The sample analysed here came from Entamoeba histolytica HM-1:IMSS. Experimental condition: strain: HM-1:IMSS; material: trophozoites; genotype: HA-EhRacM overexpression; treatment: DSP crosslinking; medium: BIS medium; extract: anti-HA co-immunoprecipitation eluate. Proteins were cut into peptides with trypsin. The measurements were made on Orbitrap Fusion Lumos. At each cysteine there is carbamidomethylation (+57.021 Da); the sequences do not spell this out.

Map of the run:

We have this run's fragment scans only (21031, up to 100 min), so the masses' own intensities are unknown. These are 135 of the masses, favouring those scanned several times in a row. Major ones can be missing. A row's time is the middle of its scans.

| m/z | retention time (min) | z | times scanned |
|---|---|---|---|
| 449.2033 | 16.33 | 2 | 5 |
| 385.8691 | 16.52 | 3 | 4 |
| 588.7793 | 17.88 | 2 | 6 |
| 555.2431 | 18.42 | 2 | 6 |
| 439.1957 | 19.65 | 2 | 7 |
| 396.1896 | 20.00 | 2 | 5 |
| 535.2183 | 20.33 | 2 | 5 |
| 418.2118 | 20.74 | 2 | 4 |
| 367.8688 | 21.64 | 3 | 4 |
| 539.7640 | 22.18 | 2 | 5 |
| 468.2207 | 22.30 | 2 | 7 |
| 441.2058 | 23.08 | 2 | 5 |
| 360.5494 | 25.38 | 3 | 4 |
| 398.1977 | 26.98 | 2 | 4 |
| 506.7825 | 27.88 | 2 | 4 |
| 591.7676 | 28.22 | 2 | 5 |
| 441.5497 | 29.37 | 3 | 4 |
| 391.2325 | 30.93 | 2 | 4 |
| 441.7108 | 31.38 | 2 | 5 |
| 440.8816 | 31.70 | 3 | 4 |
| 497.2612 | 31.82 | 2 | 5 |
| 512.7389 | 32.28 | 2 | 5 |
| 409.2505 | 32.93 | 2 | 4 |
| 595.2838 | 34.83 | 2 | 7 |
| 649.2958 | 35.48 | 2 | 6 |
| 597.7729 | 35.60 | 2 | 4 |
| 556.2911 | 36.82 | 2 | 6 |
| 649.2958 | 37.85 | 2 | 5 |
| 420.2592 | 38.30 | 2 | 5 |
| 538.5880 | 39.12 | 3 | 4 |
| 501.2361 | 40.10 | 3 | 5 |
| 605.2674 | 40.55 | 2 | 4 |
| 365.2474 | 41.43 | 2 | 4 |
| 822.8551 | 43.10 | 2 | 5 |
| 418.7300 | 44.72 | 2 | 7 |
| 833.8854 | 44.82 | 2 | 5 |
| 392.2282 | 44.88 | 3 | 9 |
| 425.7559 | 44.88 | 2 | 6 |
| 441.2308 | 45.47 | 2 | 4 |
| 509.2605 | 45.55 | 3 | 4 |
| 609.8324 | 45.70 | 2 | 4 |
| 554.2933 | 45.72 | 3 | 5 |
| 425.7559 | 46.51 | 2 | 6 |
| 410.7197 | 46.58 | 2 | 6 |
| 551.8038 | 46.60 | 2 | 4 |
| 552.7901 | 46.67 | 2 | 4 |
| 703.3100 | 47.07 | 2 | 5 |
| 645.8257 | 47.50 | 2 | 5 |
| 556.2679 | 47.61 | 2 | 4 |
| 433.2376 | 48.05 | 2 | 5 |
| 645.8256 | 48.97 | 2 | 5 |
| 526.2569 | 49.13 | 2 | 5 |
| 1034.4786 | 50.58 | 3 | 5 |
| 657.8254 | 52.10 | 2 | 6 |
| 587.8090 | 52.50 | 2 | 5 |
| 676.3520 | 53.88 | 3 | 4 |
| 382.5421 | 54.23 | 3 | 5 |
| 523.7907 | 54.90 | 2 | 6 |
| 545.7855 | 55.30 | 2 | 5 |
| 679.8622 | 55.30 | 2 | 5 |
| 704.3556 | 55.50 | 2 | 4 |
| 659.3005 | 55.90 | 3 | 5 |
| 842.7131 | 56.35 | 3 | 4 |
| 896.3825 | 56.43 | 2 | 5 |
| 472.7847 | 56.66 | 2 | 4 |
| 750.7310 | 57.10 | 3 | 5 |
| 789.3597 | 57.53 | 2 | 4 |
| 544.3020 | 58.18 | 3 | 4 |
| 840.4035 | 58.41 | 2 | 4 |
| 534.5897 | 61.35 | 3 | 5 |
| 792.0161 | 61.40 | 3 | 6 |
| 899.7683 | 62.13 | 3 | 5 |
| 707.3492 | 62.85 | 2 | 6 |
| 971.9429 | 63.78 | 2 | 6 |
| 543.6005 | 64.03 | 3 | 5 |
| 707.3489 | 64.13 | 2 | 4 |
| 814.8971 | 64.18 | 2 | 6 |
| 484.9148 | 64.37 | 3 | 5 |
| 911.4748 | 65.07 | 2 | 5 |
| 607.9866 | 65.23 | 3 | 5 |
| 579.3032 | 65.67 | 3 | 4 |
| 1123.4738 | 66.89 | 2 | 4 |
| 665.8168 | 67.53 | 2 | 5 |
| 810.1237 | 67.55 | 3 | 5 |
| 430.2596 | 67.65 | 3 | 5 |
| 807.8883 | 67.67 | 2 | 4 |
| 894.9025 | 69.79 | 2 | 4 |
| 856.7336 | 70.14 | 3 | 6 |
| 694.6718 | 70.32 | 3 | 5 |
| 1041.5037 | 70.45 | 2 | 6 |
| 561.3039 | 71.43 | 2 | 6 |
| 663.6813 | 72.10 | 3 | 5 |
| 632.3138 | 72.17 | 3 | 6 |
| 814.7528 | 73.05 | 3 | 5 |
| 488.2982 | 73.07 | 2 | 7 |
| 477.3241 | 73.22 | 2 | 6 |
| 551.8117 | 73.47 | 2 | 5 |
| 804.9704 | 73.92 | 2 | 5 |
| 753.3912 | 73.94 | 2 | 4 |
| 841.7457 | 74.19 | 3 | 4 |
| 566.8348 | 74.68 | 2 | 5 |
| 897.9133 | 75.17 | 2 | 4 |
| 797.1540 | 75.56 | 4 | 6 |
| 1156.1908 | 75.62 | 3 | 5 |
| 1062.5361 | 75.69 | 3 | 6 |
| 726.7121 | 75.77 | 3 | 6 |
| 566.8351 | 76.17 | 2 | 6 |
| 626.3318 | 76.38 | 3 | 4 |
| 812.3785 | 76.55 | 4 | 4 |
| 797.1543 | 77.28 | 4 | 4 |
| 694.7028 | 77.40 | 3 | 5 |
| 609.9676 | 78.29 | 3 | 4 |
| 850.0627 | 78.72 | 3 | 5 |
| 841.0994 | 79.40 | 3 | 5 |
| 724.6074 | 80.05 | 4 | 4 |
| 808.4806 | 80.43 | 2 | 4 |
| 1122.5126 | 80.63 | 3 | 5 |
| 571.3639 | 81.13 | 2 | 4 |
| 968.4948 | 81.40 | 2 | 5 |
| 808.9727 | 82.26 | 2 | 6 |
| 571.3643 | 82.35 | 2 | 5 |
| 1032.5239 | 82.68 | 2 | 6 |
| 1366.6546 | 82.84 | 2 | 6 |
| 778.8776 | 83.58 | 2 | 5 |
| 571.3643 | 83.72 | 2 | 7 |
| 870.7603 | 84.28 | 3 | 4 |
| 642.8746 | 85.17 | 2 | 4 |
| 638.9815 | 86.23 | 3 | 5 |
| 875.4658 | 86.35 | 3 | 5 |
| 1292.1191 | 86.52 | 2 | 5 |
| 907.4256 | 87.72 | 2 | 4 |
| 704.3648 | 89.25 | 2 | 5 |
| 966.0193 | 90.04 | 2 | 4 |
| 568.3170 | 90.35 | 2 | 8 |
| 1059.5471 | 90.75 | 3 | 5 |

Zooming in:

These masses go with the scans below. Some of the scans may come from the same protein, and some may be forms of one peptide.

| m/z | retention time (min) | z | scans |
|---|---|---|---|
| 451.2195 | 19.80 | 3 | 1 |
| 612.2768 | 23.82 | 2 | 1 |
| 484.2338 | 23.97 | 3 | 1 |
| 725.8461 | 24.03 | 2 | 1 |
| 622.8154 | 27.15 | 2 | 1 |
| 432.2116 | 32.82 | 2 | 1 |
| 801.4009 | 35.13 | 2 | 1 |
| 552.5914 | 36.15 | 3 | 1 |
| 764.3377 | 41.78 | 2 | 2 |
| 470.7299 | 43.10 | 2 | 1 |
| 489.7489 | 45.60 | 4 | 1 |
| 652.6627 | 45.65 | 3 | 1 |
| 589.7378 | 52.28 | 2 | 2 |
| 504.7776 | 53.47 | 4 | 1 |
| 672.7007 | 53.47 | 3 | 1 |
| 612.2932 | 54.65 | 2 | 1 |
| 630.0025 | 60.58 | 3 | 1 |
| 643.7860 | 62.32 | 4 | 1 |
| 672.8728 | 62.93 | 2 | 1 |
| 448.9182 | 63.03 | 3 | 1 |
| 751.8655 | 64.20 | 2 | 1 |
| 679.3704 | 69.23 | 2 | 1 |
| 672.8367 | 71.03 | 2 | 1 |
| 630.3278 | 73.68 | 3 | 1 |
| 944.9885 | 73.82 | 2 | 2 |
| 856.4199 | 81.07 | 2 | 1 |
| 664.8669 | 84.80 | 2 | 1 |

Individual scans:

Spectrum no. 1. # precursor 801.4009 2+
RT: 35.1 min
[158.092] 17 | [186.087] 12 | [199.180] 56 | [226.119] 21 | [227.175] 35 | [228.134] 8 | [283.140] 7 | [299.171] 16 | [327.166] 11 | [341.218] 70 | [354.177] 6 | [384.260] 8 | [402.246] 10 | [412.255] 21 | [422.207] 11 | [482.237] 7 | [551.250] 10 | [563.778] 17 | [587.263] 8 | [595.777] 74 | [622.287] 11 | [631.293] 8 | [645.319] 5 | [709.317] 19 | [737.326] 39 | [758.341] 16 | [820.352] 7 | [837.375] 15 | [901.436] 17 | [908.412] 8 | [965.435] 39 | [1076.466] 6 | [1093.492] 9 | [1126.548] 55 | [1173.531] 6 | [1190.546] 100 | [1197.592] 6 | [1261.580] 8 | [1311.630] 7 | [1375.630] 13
Putative IDs:
- LINAPQGAQSAEM(ox)QK	firm
Protein: Calcium-regulated actin-bundling protein C-terminal domain-containing protein (EHI_010570, C4LYU4)
Interpreted peaks: NA-CO internal at 158.092; NA internal at 186.087; a2 at 199.180; PQ internal at 226.119; b2 at 227.175; IN internal at 228.134; NAP internal at 283.140; INA internal at 299.171; b3 at 341.218; APQG internal at 354.177; a4 at 384.260; b4 at 412.255; y3 at 422.207; PQGAQ internal at 482.237; y4 at 551.250; y11-CH4SO(2+) at 563.778; y11-NH3(2+) at 587.263; y11(2+) at 595.777; y5 at 622.287; y12(2+) at 631.293; y6-CH4SO at 645.319; y6 at 709.317; y7-NH3 at 820.352; y7 at 837.375; y9-CH4SO at 901.436; y8 at 908.412; y9 at 965.435; y10-NH3 at 1076.466; y10 at 1093.492; y11-CH4SO at 1126.548; y11 at 1190.546; y12-CH4SO at 1197.592; y12 at 1261.580; y13-CH4SO at 1311.630; y13 at 1375.630

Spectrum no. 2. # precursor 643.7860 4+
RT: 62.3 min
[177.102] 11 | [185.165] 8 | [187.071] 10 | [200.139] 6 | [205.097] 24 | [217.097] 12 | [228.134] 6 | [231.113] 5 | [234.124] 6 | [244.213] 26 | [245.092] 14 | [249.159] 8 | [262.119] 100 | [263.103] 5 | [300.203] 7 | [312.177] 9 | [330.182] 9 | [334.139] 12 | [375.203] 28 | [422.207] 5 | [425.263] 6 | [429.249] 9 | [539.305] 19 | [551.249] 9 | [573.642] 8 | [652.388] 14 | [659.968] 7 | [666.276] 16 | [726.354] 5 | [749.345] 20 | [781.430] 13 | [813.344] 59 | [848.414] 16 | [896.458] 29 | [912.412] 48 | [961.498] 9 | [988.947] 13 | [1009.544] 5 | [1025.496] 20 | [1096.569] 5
Putative IDs:
- FGEFDPENHADGCSLDELNIHR	firm
Protein: Calcium-regulated actin-bundling protein C-terminal domain-containing protein (EHI_010570, C4LYU4)
Interpreted peaks: a2 at 177.102; b2 at 205.097; y2 at 312.177; b3 at 334.139; y3 at 425.263; y4 at 539.305; y5 at 652.388; y6 at 781.430; y7 at 896.458; y17(2+) at 988.947; y8 at 1009.544; y9 at 1096.569
Probable second peptide in the scan: FNIVFDEM(ox)QK (2+, m/z 643.81): b2 at 262.119; b3 at 375.203; y3 at 422.207; y4 at 551.249; y5 at 666.276; y6 at 813.344; y7 at 912.412; y8 at 1025.496

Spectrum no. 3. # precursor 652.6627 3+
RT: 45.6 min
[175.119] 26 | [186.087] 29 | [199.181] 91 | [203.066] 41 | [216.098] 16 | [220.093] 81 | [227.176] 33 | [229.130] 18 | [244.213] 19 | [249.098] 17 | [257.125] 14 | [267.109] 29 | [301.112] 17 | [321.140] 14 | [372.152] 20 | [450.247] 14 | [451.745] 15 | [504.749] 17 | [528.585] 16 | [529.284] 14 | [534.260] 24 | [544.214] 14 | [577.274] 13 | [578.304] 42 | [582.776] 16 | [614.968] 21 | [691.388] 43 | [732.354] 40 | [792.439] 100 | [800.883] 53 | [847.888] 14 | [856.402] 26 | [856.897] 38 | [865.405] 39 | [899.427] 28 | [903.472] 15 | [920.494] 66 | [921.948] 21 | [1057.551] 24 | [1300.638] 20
Putative IDs:
- ILEHYNEHQTIQQFR	firm
Protein: Calcium-regulated actin-bundling protein C-terminal domain-containing protein (EHI_010570, C4LYU4)
Interpreted peaks: y1 at 175.119; a2 at 199.181; b2 at 227.176; QQ-CO internal at 229.130; EH-H2O internal at 249.098; QQ internal at 257.125; EH internal at 267.109; y3 at 450.247; y7-H2O(2+) at 451.745; y8(2+) at 529.284; y12(3+) at 534.260; EHYN internal at 544.214; y13(3+) at 577.274; y4 at 578.304; b9(2+) at 582.776; y14(3+) at 614.968; y5 at 691.388; y11(2+) at 732.354; y6 at 792.439; y12(2+) at 800.883; y13-H2O(2+) at 856.402; y13-NH3(2+) at 856.897; y13(2+) at 865.405; b7 at 899.427; y7-NH3 at 903.472; y7 at 920.494; y14(2+) at 921.948; y8 at 1057.551; y10 at 1300.638

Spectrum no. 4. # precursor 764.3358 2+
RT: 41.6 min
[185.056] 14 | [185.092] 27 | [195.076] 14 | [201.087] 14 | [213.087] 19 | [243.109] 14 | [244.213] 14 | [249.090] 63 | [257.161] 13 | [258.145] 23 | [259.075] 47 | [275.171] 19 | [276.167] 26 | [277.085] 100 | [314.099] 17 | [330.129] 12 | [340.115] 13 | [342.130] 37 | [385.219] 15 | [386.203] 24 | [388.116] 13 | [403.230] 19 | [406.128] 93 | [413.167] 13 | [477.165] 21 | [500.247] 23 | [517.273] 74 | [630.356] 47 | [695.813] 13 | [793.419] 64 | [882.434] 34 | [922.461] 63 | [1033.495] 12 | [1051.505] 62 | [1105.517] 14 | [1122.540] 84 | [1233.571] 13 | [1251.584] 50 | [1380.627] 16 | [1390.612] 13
Putative IDs:
- M(ox)EEAEEYLNQQK	firm
Protein: Calcium-regulated actin-bundling protein C-terminal domain-containing protein (EHI_010570, C4LYU4)
Interpreted peaks: EA internal at 201.087; b2-CH4SO at 213.087; NQ internal at 243.109; a2 at 249.090; y2-H2O at 257.161; y2-NH3 at 258.145; b2-H2O at 259.075; y2 at 275.171; b2 at 277.085; EEA internal at 330.129; b3-CH4SO at 342.130; y3-H2O at 385.219; y3-NH3 at 386.203; b3-H2O at 388.116; y3 at 403.230; b3 at 406.128; b4-CH4SO at 413.167; b4 at 477.165; y4-NH3 at 500.247; y4 at 517.273; y5 at 630.356; y6 at 793.419; y7 at 922.461; y8-H2O at 1033.495; y8 at 1051.505; y9-NH3 at 1105.517; y9 at 1122.540; y10-H2O at 1233.571; y10 at 1251.584; y11 at 1380.627

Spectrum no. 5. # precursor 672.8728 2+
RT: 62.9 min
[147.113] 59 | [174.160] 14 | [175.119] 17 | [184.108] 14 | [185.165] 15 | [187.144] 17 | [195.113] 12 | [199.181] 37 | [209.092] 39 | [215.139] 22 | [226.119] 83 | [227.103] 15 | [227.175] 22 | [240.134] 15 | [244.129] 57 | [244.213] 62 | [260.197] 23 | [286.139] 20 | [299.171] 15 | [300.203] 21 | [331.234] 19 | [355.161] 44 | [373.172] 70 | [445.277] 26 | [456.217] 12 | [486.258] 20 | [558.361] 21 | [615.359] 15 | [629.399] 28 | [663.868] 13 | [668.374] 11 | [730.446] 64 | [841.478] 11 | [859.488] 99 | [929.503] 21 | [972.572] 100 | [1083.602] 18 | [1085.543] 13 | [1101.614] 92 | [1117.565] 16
Putative IDs:
- DKELETALNALK	firm
Protein: Calcium-regulated actin-bundling protein C-terminal domain-containing protein (EHI_010570, C4LYU4)
Interpreted peaks: y1 at 147.113; b2-H2O at 226.119; b2-NH3 at 227.103; b2 at 244.129; y2 at 260.197; ALN internal at 299.171; y3 at 331.234; b3-H2O at 355.161; b3 at 373.172; y4 at 445.277; b4 at 486.258; y5 at 558.361; y11(2+) at 615.359; y6 at 629.399; p-H2O(2+) at 663.868; y7 at 730.446; y8-H2O at 841.478; y8 at 859.488; y9 at 972.572; y10-H2O at 1083.602; b10 at 1085.543; y10 at 1101.614

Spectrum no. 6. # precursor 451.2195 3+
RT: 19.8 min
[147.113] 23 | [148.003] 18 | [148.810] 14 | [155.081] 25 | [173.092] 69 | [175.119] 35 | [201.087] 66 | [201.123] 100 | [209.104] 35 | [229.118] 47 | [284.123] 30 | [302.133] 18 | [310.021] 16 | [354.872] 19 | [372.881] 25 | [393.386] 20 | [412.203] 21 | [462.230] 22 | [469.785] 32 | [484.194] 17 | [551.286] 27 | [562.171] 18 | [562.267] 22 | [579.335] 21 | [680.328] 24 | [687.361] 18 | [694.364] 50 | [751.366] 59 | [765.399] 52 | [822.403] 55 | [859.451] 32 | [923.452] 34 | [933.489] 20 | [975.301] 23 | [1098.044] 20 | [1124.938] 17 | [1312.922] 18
Putative IDs:
- VEAETAAEEM(ox)KK	firm
Protein: Calcium-regulated actin-bundling protein C-terminal domain-containing protein (EHI_010570, C4LYU4)
Interpreted peaks: y1 at 147.113; a2 at 201.123; b2 at 229.118; AET-H2O internal at 284.123; AET internal at 302.133; y8(2+) at 462.230; y4 at 551.286; y10(2+) at 562.267; y5 at 680.328; y6 at 751.366; y7 at 822.403; y8-CH4SO at 859.451; y8 at 923.452

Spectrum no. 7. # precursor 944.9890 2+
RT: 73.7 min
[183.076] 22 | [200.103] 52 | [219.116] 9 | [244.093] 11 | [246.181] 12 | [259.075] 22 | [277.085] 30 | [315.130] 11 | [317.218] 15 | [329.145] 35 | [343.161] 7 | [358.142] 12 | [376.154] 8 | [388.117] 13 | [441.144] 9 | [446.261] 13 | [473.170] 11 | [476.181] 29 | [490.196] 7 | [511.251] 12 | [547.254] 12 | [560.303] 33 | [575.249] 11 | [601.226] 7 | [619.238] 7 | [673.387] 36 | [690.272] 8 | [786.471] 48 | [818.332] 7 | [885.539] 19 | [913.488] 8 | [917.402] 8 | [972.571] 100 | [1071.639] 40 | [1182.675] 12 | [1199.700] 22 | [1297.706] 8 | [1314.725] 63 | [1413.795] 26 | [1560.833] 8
Putative IDs:
- AQEM(ox)VDQVSVLLNEAVK	firm
Protein: Calcium-regulated actin-bundling protein C-terminal domain-containing protein (EHI_010570, C4LYU4)
Interpreted peaks: b2-NH3 at 183.076; b2 at 200.103; DQ internal at 244.093; y2 at 246.181; EM(ox)-H2O internal at 259.075; EM(ox) internal at 277.085; NEA internal at 315.130; y3 at 317.218; b3 at 329.145; VDQ internal at 343.161; EM(ox)V-H2O internal at 358.142; EM(ox)V internal at 376.154; y4 at 446.261; b4 at 476.181; M(ox)VDQ internal at 490.196; b5-CH4SO at 511.251; a5 at 547.254; y5 at 560.303; b5 at 575.249; y6 at 673.387; b6 at 690.272; y7 at 786.471; b7 at 818.332; y8 at 885.539; b8 at 917.402; y9 at 972.571; y10 at 1071.639; y11-NH3 at 1182.675; y11 at 1199.700; y12-NH3 at 1297.706; y12 at 1314.725; y13 at 1413.795; y14 at 1560.833

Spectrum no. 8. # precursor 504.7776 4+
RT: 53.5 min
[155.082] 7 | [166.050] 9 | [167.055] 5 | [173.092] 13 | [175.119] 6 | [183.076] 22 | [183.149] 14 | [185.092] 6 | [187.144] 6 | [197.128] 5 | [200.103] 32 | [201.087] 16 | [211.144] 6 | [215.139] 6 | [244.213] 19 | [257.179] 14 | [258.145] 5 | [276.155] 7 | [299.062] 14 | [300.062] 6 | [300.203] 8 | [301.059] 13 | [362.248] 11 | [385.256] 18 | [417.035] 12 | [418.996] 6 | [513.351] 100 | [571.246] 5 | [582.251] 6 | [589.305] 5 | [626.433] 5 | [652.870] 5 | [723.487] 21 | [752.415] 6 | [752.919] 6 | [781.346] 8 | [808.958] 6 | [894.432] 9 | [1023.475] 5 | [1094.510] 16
Putative IDs:
- AQAELAQHIESDPLPLRK	good
Protein: Calcium-regulated actin-bundling protein C-terminal domain-containing protein (EHI_010570, C4LYU4)
Interpreted peaks: AE-CO internal at 173.092; b2-NH3 at 183.076; PL-CO internal at 183.149; b2 at 200.103; AE internal at 201.087; PL internal at 211.144; y4(2+) at 257.179; y6(2+) at 362.248; y4 at 513.351; y5 at 626.433; y11(2+) at 652.870; y6 at 723.487; y13(2+) at 752.415; y13(2+) iso1 at 752.919; y14(2+) at 808.958

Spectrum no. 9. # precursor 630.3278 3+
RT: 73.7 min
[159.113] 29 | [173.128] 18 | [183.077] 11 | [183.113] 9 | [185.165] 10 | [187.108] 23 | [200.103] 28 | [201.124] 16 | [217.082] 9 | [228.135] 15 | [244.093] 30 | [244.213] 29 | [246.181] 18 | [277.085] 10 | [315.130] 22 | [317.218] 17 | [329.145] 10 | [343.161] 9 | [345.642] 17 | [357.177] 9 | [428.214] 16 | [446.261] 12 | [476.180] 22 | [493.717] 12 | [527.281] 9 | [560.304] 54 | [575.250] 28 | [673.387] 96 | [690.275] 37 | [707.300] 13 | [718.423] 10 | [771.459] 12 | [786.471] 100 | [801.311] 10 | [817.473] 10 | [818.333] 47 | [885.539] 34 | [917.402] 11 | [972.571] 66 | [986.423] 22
The same neutral mass as scan 7, in a different charge state and at about the same time. Recurring here: scan 7's y2, y3, y4, y5, y6, y7, y8 and y9.
Putative IDs:
- AQEM(ox)VDQVSVLLNEAVK	firm
Protein: Calcium-regulated actin-bundling protein C-terminal domain-containing protein (EHI_010570, C4LYU4)
Interpreted peaks: y3(2+) at 159.113; b2-NH3 at 183.077; VS internal at 187.108; b2 at 200.103; QV internal at 228.135; DQ internal at 244.093; y2 at 246.181; EM(ox) internal at 277.085; NEA internal at 315.130; y3 at 317.218; b3 at 329.145; VDQ internal at 343.161; LNE internal at 357.177; LNEA internal at 428.214; y4 at 446.261; b4 at 476.180; y5 at 560.304; b5 at 575.250; y6 at 673.387; b6 at 690.275; y7 at 786.471; b7-NH3 at 801.311; b7 at 818.333; y8 at 885.539; b8 at 917.402; y9 at 972.571; b9-H2O at 986.423

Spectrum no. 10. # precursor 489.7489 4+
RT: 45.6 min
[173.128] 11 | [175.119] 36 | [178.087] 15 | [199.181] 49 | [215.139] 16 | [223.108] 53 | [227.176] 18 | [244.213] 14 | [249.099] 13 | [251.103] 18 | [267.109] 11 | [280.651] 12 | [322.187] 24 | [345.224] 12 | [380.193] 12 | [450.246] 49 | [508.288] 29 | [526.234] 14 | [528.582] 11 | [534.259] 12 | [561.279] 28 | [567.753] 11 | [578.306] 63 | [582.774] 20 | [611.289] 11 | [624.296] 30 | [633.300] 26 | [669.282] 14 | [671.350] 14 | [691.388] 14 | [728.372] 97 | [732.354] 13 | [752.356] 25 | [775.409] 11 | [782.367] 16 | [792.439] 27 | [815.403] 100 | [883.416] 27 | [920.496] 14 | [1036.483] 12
The same neutral mass as scan 3, at another charge and at about the same time. Recurring here: that scan's y1, y3, y4, y5, y6, y7, y11(2+) and y12(3+).
Putative IDs:
- ILEHYNEHQTIQQFR	firm
Protein: Calcium-regulated actin-bundling protein C-terminal domain-containing protein (EHI_010570, C4LYU4)
Interpreted peaks: y1 at 175.119; a2 at 199.181; TI internal at 215.139; b2 at 227.176; EH-H2O internal at 249.099; EH internal at 267.109; y2 at 322.187; LEH internal at 380.193; y3 at 450.246; y12(3+) at 534.259; y4-NH3 at 561.279; y4 at 578.306; b9(2+) at 582.774; b10-H2O(2+) at 624.296; b10(2+) at 633.300; y5 at 691.388; y11(2+) at 732.354; y6-NH3 at 775.409; y6 at 792.439; y7 at 920.496; b8 at 1036.483
Probable second peptide in the scan: YSGYYGIR (2+, m/z 489.74): b2 at 251.103; y3 at 345.224; y4 at 508.288; y5 at 671.350; y6 at 728.372; y7 at 815.403

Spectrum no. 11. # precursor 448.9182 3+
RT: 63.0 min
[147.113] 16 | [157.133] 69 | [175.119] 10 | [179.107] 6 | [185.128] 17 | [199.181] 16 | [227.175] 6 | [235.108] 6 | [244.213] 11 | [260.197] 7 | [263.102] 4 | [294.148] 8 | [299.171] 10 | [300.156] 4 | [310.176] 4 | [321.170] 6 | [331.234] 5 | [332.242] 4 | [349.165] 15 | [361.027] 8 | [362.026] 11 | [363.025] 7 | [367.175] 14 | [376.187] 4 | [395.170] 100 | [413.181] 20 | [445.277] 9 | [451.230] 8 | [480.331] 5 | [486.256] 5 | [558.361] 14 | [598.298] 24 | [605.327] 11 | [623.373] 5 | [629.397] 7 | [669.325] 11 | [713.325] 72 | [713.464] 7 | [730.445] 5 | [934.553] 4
The same neutral mass as scan 5, in a different charge state and at about the same time. Shared peaks include that scan's b4, y1, y2, y3, y4, y5, y6 and y7.
Putative IDs:
- DKELETALNALK	good
Protein: Calcium-regulated actin-bundling protein C-terminal domain-containing protein (EHI_010570, C4LYU4)
Interpreted peaks: y1 at 147.113; y2 at 260.197; y3 at 331.234; y4 at 445.277; b4 at 486.256; y5 at 558.361; y6 at 629.397; y7 at 730.445
Probable second peptide in the scan: AIDFFER (2+, m/z 449.23): y1 at 175.119; b2 at 185.128; b3 at 300.156; y3 at 451.230; y4 at 598.298; y5 at 713.325

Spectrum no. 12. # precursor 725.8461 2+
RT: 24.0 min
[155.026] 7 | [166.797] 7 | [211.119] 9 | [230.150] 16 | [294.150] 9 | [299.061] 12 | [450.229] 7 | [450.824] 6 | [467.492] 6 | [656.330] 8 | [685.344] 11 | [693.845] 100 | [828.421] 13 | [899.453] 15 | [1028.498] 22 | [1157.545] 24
Putative IDs:
- ARVEAETAAEEM(ox)K	good
Protein: Calcium-regulated actin-bundling protein C-terminal domain-containing protein (EHI_010570, C4LYU4)
Interpreted peaks: b2-NH3 at 211.119; y2-CH4SO at 230.150; y2 at 294.150; b9(2+) at 450.229; b6 at 656.330; p-CH4SO(2+) at 693.845; b8 at 828.421; b9 at 899.453; b10 at 1028.498; b11 at 1157.545

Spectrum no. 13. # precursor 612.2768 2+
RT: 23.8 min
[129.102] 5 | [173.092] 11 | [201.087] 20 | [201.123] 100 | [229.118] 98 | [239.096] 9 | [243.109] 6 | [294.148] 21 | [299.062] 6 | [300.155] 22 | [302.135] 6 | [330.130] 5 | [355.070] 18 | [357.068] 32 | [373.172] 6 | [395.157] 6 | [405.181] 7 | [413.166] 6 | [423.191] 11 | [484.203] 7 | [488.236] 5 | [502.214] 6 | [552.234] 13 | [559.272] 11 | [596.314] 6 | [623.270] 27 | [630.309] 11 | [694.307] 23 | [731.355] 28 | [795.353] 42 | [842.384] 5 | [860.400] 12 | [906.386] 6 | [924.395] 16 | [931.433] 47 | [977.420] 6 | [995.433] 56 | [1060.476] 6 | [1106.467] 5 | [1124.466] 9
Compared with scan 6, the neutral mass is about 128.10 Da lighter. Shared peaks include that scan's b2. Moved by the same mass: that scan's y4 to 423.191 (y3 here), y5 to 552.234 (y4 here), y6 to 623.270 (y5 here), y7 to 694.307 (y6 here), y8 to 795.353 (y7 here).
Putative IDs:
- VEAETAAEEM(ox)K	firm
Protein: Calcium-regulated actin-bundling protein C-terminal domain-containing protein (EHI_010570, C4LYU4)
Interpreted peaks: y1-H2O at 129.102; TA internal at 173.092; EA internal at 201.087; a2 at 201.123; b2 at 229.118; y2 at 294.148; b3 at 300.155; AET internal at 302.135; EAE internal at 330.130; AETA internal at 373.172; y3-H2O at 405.181; y3 at 423.191; y4-CH4SO at 488.236; y4 at 552.234; y5-CH4SO at 559.272; y5 at 623.270; y6-CH4SO at 630.309; y6 at 694.307; y7-CH4SO at 731.355; y7 at 795.353; y8-CH4SO at 860.400; y8-H2O at 906.386; y8 at 924.395; y9-CH4SO at 931.433; y9-H2O at 977.420; y9 at 995.433; y10-CH4SO at 1060.476; y10-H2O at 1106.467

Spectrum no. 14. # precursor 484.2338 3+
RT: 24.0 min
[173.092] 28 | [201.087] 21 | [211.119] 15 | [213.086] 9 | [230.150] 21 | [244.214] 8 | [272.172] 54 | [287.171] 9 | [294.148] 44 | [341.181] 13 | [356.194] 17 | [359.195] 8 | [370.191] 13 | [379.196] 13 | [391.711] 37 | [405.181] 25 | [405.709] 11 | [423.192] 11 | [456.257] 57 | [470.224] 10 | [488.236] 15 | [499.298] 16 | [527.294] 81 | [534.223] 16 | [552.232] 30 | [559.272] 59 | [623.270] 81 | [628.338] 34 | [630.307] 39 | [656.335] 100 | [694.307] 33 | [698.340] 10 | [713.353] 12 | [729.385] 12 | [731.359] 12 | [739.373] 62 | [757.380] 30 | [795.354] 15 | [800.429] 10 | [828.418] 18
The same neutral mass as scan 12, in a different charge state and at about the same time. The peaks in common include scan 12's b6, b8 and y2.
Putative IDs:
- ARVEAETAAEEM(ox)K	firm
Protein: Calcium-regulated actin-bundling protein C-terminal domain-containing protein (EHI_010570, C4LYU4)
Interpreted peaks: TA internal at 173.092; EA internal at 201.087; b2-NH3 at 211.119; y2-CH4SO at 230.150; y2 at 294.148; y3-CH4SO at 359.195; b7-H2O(2+) at 370.191; b7(2+) at 379.196; y3-H2O at 405.181; b8-H2O(2+) at 405.709; y3 at 423.192; b4 at 456.257; y4-CH4SO at 488.236; a5 at 499.298; b5 at 527.294; y4-H2O at 534.223; y4 at 552.232; y5-CH4SO at 559.272; y5 at 623.270; a6 at 628.338; y6-CH4SO at 630.307; b6 at 656.335; y6 at 694.307; a7 at 729.385; y7-CH4SO at 731.359; b7-H2O at 739.373; b7 at 757.380; y7 at 795.354; a8 at 800.429; b8 at 828.418

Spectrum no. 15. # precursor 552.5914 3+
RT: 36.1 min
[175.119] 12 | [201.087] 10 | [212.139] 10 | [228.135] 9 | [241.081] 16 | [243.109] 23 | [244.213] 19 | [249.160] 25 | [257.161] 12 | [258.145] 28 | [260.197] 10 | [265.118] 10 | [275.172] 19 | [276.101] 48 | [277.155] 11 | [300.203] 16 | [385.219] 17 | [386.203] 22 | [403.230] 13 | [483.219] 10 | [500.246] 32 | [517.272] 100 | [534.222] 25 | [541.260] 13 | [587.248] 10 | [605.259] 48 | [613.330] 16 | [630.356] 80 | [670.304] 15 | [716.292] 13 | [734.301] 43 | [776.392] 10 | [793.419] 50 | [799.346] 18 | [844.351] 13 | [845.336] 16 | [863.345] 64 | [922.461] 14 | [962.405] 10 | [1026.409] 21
Relative to scan 4, this peptide measures about 128.10 Da heavier. Shared peaks include that scan's y2, y3, y4, y5, y6 and y7. Shifted by that mass: that scan's b3 to 534.222 (b4 here), b4 to 605.259 (b5 here).
Putative IDs:
- KM(ox)EEAEEYLNQQK	firm
Protein: Calcium-regulated actin-bundling protein C-terminal domain-containing protein (EHI_010570, C4LYU4)
Interpreted peaks: EA internal at 201.087; b2-CH4SO at 212.139; LN internal at 228.135; NQ internal at 243.109; YL-CO internal at 249.160; y2-H2O at 257.161; y2-NH3 at 258.145; y2 at 275.172; YL internal at 277.155; y3-H2O at 385.219; y3-NH3 at 386.203; y3 at 403.230; y4-NH3 at 500.246; y4 at 517.272; b4 at 534.222; b5-CH4SO at 541.260; b5-H2O at 587.248; b5 at 605.259; y5-NH3 at 613.330; y5 at 630.356; b6-CH4SO at 670.304; b6-H2O at 716.292; b6 at 734.301; y6-NH3 at 776.392; y6 at 793.419; b7-CH4SO at 799.346; b7-H2O at 845.336; b7 at 863.345; y7 at 922.461; b8-CH4SO at 962.405; b8 at 1026.409

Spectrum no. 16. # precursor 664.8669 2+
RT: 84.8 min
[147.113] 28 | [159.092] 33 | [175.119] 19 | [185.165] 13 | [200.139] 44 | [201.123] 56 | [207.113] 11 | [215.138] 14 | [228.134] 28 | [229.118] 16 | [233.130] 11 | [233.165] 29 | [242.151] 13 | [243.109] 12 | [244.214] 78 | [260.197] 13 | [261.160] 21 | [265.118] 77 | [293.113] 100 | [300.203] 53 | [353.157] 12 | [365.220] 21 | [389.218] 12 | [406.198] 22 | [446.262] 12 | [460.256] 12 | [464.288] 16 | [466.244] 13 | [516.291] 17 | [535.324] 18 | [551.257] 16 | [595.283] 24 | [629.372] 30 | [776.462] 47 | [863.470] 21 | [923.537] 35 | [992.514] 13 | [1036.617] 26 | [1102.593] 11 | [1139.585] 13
Putative IDs:
- YELFIQAVFAK	firm
Protein: Calmodulin, putative (EHI_023500, C4LUQ9)
Interpreted peaks: y1 at 147.113; y2-H2O at 200.139; y2-NH3 at 201.123; LF-CO internal at 233.165; IQ internal at 242.151; LF internal at 261.160; a2 at 265.118; b2 at 293.113; y3 at 365.220; FIQ internal at 389.218; b3 at 406.198; FIQA internal at 460.256; y4 at 464.288; y5 at 535.324; y7 at 776.462; y8 at 923.537; y9 at 1036.617

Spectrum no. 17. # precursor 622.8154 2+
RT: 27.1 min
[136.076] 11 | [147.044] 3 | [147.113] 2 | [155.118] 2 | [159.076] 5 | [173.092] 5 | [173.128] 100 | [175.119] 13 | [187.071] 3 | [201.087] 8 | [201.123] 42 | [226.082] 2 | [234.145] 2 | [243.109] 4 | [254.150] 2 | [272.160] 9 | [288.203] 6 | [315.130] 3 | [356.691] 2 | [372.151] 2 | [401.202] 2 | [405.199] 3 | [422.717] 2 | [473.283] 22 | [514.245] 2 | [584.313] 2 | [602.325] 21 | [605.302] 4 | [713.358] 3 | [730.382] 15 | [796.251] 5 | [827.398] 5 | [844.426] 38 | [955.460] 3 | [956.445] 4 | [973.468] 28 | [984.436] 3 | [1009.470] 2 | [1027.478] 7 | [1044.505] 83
Putative IDs:
- TVAENQEGQIR	firm
Protein: Calmodulin, putative (EHI_023500, C4LUQ9)
Interpreted peaks: EG-CO internal at 159.076; AE-CO internal at 173.092; a2 at 173.128; y1 at 175.119; EG internal at 187.071; AE internal at 201.087; b2 at 201.123; NQ internal at 243.109; b3-H2O at 254.150; b3 at 272.160; y2 at 288.203; AEN internal at 315.130; y6-H2O(2+) at 356.691; ENQ internal at 372.151; b4 at 401.202; y7(2+) at 422.717; y4 at 473.283; y9-NH3(2+) at 514.245; y5-H2O at 584.313; y5 at 602.325; y6-NH3 at 713.358; y6 at 730.382; y7-NH3 at 827.398; y7 at 844.426; y8-H2O at 955.460; y8-NH3 at 956.445; y8 at 973.468; y9-NH3 at 1027.478; y9 at 1044.505

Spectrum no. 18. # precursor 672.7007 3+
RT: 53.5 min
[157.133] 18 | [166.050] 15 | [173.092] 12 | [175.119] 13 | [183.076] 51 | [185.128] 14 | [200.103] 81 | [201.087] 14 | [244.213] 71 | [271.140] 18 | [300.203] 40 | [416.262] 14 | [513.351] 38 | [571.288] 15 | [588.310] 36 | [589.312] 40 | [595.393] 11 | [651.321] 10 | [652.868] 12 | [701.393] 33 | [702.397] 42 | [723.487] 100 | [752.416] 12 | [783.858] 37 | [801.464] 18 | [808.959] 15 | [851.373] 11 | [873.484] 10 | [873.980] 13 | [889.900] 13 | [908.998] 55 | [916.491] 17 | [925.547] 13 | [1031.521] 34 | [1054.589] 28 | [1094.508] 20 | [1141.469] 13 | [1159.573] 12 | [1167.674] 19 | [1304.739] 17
Same neutral mass as scan 8, at another charge and at about the same time. Shared peaks include scan 8's b2, y4, y6, y11(2+), y13(2+) and y14(2+).
Putative IDs:
- AQAELAQHIESDPLPLRK	firm
Protein: Calcium-regulated actin-bundling protein C-terminal domain-containing protein (EHI_010570, C4LYU4)
Interpreted peaks: LA-CO internal at 157.133; AE-CO internal at 173.092; b2-NH3 at 183.076; LA internal at 185.128; b2 at 200.103; AE internal at 201.087; b3 at 271.140; y4 at 513.351; y11(2+) at 652.868; y6 at 723.487; y13(2+) at 752.416; y14(2+) at 808.959; y15(2+) at 873.484; y15(2+) iso1 at 873.980; y16(2+) at 908.998; y8 at 925.547; y9 at 1054.589; y10 at 1167.674; y11 at 1304.739

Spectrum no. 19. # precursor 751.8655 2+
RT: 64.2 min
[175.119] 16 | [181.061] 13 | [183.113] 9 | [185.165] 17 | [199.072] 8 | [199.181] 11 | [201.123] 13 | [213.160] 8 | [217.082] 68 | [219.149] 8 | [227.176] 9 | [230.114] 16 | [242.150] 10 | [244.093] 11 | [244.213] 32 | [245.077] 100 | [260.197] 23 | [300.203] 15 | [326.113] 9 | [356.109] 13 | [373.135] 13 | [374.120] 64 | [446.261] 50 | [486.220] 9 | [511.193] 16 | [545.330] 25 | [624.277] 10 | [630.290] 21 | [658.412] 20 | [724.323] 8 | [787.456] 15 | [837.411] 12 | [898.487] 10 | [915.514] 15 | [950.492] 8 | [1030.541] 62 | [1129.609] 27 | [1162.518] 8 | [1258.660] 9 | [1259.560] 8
Putative IDs:
- DEEVDQELVGELK	firm
Protein: Calmodulin, putative (EHI_023500, C4LUQ9)
Interpreted peaks: LV-CO internal at 185.165; LV internal at 213.160; a2 at 217.082; DQ internal at 244.093; b2 at 245.077; y2 at 260.197; b3-H2O at 356.109; DQE internal at 373.135; b3 at 374.120; y4 at 446.261; DQEL internal at 486.220; y5 at 545.330; y6 at 658.412; y7 at 787.456; y8-NH3 at 898.487; y8 at 915.514; y9 at 1030.541; y10 at 1129.609; y11 at 1258.660

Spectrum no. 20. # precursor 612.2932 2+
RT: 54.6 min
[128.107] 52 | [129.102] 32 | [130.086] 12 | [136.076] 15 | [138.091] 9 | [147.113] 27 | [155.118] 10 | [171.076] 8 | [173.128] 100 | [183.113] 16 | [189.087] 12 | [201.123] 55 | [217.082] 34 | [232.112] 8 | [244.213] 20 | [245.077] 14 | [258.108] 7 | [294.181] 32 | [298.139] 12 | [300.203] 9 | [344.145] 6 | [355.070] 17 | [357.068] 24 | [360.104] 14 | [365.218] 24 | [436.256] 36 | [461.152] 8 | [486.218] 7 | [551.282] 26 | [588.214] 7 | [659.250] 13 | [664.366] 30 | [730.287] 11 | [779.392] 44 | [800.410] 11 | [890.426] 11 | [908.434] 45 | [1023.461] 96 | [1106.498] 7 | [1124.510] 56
Putative IDs:
- VTDEDLDAAFK	firm
Protein: Calmodulin, putative (EHI_023500, C4LUQ9)
Interpreted peaks: y1-H2O at 129.102; y1-NH3 at 130.086; y1 at 147.113; a2 at 173.128; b2-H2O at 183.113; TD-CO internal at 189.087; b2 at 201.123; TD internal at 217.082; DE internal at 245.077; DAA internal at 258.108; y2 at 294.181; b3-H2O at 298.139; DLD internal at 344.145; DED internal at 360.104; y3 at 365.218; y4 at 436.256; TDED internal at 461.152; y5 at 551.282; y6 at 664.366; y7 at 779.392; y8-H2O at 890.426; y8 at 908.434; y9 at 1023.461; y10-H2O at 1106.498; y10 at 1124.510

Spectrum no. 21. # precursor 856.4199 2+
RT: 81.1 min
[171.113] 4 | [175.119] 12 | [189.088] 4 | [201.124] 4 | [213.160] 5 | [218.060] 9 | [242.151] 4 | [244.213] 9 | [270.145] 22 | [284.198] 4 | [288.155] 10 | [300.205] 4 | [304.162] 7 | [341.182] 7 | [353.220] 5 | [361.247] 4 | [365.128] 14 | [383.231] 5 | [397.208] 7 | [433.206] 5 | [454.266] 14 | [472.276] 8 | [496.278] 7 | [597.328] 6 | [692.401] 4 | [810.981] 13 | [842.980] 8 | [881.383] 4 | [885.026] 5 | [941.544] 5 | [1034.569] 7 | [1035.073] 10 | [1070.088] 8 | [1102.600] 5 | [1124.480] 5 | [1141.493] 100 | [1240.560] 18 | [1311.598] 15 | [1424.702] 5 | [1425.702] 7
Putative IDs:
- TSVLAVPYFWDEER	firm
Protein: ADP-ribosylglycohydrolase, putative (EHI_198770, C4LWS3)
Interpreted peaks: AV internal at 171.113; y1 at 175.119; b2 at 189.088; VL internal at 213.160; b3-H2O at 270.145; VLA internal at 284.198; b3 at 288.155; y2 at 304.162; b4-H2O at 383.231; y3 at 433.206; b5-H2O at 454.266; b5 at 472.276; y6 at 881.383; y8-NH3 at 1124.480; y8 at 1141.493; y9 at 1240.560; y10 at 1311.598; y11 at 1424.702; y11 iso1 at 1425.702

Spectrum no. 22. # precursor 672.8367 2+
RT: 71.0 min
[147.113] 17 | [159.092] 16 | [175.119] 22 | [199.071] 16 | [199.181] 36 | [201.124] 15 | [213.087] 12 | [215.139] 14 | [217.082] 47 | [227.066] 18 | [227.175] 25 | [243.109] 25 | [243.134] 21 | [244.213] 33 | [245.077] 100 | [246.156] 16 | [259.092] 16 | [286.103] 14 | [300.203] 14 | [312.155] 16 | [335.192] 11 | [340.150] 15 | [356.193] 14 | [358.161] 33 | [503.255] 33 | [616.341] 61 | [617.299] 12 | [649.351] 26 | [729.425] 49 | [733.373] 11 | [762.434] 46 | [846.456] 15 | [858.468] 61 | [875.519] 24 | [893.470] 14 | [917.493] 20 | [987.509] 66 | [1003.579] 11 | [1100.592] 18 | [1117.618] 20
Putative IDs:
- EDIEEIIQEAR	firm
Protein: ADP-ribosylglycohydrolase, putative (EHI_198770, C4LWS3)
Interpreted peaks: y1 at 175.119; II-CO internal at 199.181; IE-CO internal at 215.139; a2 at 217.082; b2-H2O at 227.066; II internal at 227.175; IE internal at 243.134; b2 at 245.077; y2 at 246.156; EE internal at 259.092; b3-H2O at 340.150; b3 at 358.161; y4 at 503.255; y5 at 616.341; y6 at 729.425; y7 at 858.468; y8 at 987.509; y9 at 1100.592

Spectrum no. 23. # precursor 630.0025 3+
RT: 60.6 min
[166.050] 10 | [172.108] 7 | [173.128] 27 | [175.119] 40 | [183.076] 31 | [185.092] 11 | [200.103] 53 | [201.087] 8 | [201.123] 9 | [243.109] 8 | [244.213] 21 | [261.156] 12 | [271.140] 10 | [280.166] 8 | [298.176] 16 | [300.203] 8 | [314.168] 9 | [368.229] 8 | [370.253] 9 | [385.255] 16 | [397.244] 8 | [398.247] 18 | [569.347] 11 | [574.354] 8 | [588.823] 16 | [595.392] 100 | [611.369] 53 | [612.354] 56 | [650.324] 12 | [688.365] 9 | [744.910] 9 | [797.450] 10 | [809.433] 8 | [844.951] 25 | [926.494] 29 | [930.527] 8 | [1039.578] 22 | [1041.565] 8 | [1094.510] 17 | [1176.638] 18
Against scan 18, this peptide measures about 128.09 Da lighter. Shared peaks include that scan's b2 and b3. Moved by the same mass: scan 18's y4 to 385.255 (y3 here), y6 to 595.392 (y5 here), y8 to 797.450 (y7 here), y9 to 926.494 (y8 here), y10 to 1039.578 (y9 here).
Putative IDs:
- AQAELAQHIESDPLPLR	firm
Protein: Calcium-regulated actin-bundling protein C-terminal domain-containing protein (EHI_010570, C4LYU4)
Interpreted peaks: a2 at 172.108; y1 at 175.119; b2-NH3 at 183.076; b2 at 200.103; AE internal at 201.087; b3 at 271.140; y3-NH3 at 368.229; y3 at 385.255; y10(2+) at 588.823; y5 at 595.392; y12(2+) at 688.365; y13(2+) at 744.910; y7 at 797.450; y14(2+) at 809.433; y15(2+) at 844.951; y8 at 926.494; y9 at 1039.578; y10 at 1176.638

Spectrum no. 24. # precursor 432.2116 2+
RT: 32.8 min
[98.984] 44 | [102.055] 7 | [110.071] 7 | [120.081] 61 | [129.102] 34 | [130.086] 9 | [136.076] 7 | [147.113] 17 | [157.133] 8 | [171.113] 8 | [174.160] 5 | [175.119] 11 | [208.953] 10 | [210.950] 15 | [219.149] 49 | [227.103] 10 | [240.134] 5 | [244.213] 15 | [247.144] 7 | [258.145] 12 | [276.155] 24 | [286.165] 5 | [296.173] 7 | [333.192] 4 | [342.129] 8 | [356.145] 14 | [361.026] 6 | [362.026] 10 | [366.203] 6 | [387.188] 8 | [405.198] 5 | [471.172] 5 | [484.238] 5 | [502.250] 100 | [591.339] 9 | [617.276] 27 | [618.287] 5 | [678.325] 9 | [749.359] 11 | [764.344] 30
Putative IDs:
- VFDPEEK	firm
Protein: Calmodulin, putative (EHI_023500, C4LUQ9)
Interpreted peaks: immonium E at 102.055; immonium F at 120.081; y1-H2O at 129.102; y1-NH3 at 130.086; y1 at 147.113; a2 at 219.149; PE internal at 227.103; b2 at 247.144; y2-H2O at 258.145; y2 at 276.155; DPE internal at 342.129; PEE internal at 356.145; y3-H2O at 387.188; y3 at 405.198; DPEE internal at 471.172; y4-H2O at 484.238; y4 at 502.250; y5 at 617.276; y6 at 764.344

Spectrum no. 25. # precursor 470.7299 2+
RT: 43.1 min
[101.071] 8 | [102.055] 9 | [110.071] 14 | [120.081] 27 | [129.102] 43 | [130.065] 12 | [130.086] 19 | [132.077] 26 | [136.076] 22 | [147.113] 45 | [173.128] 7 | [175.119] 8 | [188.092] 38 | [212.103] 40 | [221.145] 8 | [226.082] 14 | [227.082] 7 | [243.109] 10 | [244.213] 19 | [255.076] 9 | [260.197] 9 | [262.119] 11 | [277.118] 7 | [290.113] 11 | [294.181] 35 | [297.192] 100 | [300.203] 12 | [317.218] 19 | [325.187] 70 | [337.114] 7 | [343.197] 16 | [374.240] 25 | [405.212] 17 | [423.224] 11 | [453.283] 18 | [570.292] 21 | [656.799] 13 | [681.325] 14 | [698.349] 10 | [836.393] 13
Putative IDs:
- NQQFEFK	firm
Protein: Calcium-regulated actin-bundling protein C-terminal domain-containing protein (EHI_010570, C4LYU4)
Interpreted peaks: immonium Q at 101.071; immonium E at 102.055; immonium F at 120.081; y1-H2O at 129.102; y1-NH3 at 130.086; y1 at 147.113; b2-NH3 at 226.082; b2 at 243.109; y2 at 294.181; y3-H2O at 405.212; y3 at 423.224; y4 at 570.292; y5-NH3 at 681.325; y5 at 698.349

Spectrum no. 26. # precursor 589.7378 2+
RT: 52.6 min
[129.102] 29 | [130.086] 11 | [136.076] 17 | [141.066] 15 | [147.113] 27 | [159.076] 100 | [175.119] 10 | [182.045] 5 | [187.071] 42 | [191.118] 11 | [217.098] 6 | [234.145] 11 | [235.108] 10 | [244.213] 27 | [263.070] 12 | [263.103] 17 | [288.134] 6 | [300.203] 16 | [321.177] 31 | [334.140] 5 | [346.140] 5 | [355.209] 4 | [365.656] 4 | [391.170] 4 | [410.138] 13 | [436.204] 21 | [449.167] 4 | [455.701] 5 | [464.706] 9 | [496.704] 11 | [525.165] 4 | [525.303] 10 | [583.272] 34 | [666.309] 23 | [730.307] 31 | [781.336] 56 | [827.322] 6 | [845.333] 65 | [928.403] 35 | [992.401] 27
Putative IDs:
- DAFDM(ox)FDSSK	firm
Protein: Calmodulin, putative (EHI_023500, C4LUQ9)
Interpreted peaks: y1-H2O at 129.102; y1-NH3 at 130.086; y1 at 147.113; a2 at 159.076; b2 at 187.071; y2 at 234.145; FD-CO internal at 235.108; DM(ox) internal at 263.070; FD internal at 263.103; y3 at 321.177; b3 at 334.140; y6(2+) at 365.656; FDM(ox) internal at 410.138; y4 at 436.204; b4 at 449.167; y8-CH4SO(2+) at 464.706; y8(2+) at 496.704; DM(ox)FD internal at 525.165; y5 at 583.272; y6-CH4SO at 666.309; y6 at 730.307; y7-CH4SO at 781.336; y7-H2O at 827.322; y7 at 845.333; y8-CH4SO at 928.403; y8 at 992.401

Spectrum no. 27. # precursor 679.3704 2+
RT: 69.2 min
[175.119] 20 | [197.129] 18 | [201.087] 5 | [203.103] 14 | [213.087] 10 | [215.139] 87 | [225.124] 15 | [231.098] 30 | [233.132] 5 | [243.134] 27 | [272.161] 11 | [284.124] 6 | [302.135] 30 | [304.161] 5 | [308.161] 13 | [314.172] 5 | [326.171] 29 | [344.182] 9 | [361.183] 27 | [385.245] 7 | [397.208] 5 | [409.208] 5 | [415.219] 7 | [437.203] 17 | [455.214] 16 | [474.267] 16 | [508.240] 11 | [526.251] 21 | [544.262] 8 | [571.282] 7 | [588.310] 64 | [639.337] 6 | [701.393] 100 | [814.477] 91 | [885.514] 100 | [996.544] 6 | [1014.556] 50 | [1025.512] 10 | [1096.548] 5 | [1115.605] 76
Putative IDs:
- ELTEALLNIGER	firm
Protein: Calmodulin, putative (EHI_023500, C4LUQ9)
Interpreted peaks: y1 at 175.119; EA internal at 201.087; TE-CO internal at 203.103; TE-H2O internal at 213.087; a2 at 215.139; b2-H2O at 225.124; TE internal at 231.098; b2 at 243.134; TEA-H2O internal at 284.124; TEA internal at 302.135; y2 at 304.161; EAL internal at 314.172; b3-H2O at 326.171; b3 at 344.182; y3 at 361.183; LTEA internal at 415.219; b4-H2O at 455.214; y4 at 474.267; b5-H2O at 526.251; b5 at 544.262; y5-NH3 at 571.282; y5 at 588.310; b6-H2O at 639.337; y6 at 701.393; y7 at 814.477; y8 at 885.514; y9-H2O at 996.544; y9 at 1014.556; y10 at 1115.605

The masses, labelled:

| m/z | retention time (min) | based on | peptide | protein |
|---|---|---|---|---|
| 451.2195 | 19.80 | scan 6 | VEAETAAEEM(ox)KK | Calcium-regulated actin-bundling protein C-terminal domain-containing protein (C4LYU4) |
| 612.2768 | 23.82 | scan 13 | VEAETAAEEM(ox)K | Calcium-regulated actin-bundling protein C-terminal domain-containing protein (C4LYU4) |
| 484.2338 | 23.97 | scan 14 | ARVEAETAAEEM(ox)K | Calcium-regulated actin-bundling protein C-terminal domain-containing protein (C4LYU4) |
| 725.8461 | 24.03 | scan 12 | ARVEAETAAEEM(ox)K | Calcium-regulated actin-bundling protein C-terminal domain-containing protein (C4LYU4) |
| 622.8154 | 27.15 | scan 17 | TVAENQEGQIR | Calmodulin, putative (C4LUQ9) |
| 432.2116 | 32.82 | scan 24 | VFDPEEK | Calmodulin, putative (C4LUQ9) |
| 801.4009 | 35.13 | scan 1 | LINAPQGAQSAEM(ox)QK | Calcium-regulated actin-bundling protein C-terminal domain-containing protein (C4LYU4) |
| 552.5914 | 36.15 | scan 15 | KM(ox)EEAEEYLNQQK | Calcium-regulated actin-bundling protein C-terminal domain-containing protein (C4LYU4) |
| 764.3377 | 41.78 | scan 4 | M(ox)EEAEEYLNQQK | Calcium-regulated actin-bundling protein C-terminal domain-containing protein (C4LYU4) |
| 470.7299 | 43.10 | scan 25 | NQQFEFK | Calcium-regulated actin-bundling protein C-terminal domain-containing protein (C4LYU4) |
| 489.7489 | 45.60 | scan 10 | ILEHYNEHQTIQQFR | Calcium-regulated actin-bundling protein C-terminal domain-containing protein (C4LYU4) |
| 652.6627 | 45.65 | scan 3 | ILEHYNEHQTIQQFR | Calcium-regulated actin-bundling protein C-terminal domain-containing protein (C4LYU4) |
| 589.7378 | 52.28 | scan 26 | DAFDM(ox)FDSSK | Calmodulin, putative (C4LUQ9) |
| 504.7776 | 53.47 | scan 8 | AQAELAQHIESDPLPLRK | Calcium-regulated actin-bundling protein C-terminal domain-containing protein (C4LYU4) |
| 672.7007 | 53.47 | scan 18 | AQAELAQHIESDPLPLRK | Calcium-regulated actin-bundling protein C-terminal domain-containing protein (C4LYU4) |
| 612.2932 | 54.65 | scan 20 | VTDEDLDAAFK | Calmodulin, putative (C4LUQ9) |
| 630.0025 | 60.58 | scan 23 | AQAELAQHIESDPLPLR | Calcium-regulated actin-bundling protein C-terminal domain-containing protein (C4LYU4) |
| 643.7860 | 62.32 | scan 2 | FGEFDPENHADGCSLDELNIHR | Calcium-regulated actin-bundling protein C-terminal domain-containing protein (C4LYU4) |
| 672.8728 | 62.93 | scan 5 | DKELETALNALK | Calcium-regulated actin-bundling protein C-terminal domain-containing protein (C4LYU4) |
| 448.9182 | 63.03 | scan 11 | DKELETALNALK | Calcium-regulated actin-bundling protein C-terminal domain-containing protein (C4LYU4) |
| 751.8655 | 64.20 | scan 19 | DEEVDQELVGELK | Calmodulin, putative (C4LUQ9) |
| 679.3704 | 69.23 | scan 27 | ELTEALLNIGER | Calmodulin, putative (C4LUQ9) |
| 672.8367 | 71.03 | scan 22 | EDIEEIIQEAR | ADP-ribosylglycohydrolase, putative (C4LWS3) |
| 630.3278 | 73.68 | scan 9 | AQEM(ox)VDQVSVLLNEAVK | Calcium-regulated actin-bundling protein C-terminal domain-containing protein (C4LYU4) |
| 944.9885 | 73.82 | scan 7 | AQEM(ox)VDQVSVLLNEAVK | Calcium-regulated actin-bundling protein C-terminal domain-containing protein (C4LYU4) |
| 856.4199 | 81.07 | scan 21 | TSVLAVPYFWDEER | ADP-ribosylglycohydrolase, putative (C4LWS3) |
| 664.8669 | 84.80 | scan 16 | YELFIQAVFAK | Calmodulin, putative (C4LUQ9) |

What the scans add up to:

- Scans 1, 2, 3, 4, 5, 6, 7, 8, 9, 10, 11, 12, 13, 14, 15, 18, 23 and 25: 13 peptides of Calcium-regulated actin-bundling protein C-terminal domain-containing protein (EHI_010570, C4LYU4). These scans cover residues 49-85, 90-96, 116-147, 156-167, 196-213 and 228-254 of its 287 residues.
- Scans 16, 17, 19, 20, 24, 26 and 27: 7 peptides of Calmodulin, putative (EHI_023500, C4LUQ9). These scans cover residues 6-28, 48-58, 96-102, 109-120 and 131-152 of its 153 residues.
- Scans 21 and 22: 2 peptides of ADP-ribosylglycohydrolase, putative (EHI_198770, C4LWS3). These scans cover residues 242-255 and 292-302 of its 432 residues.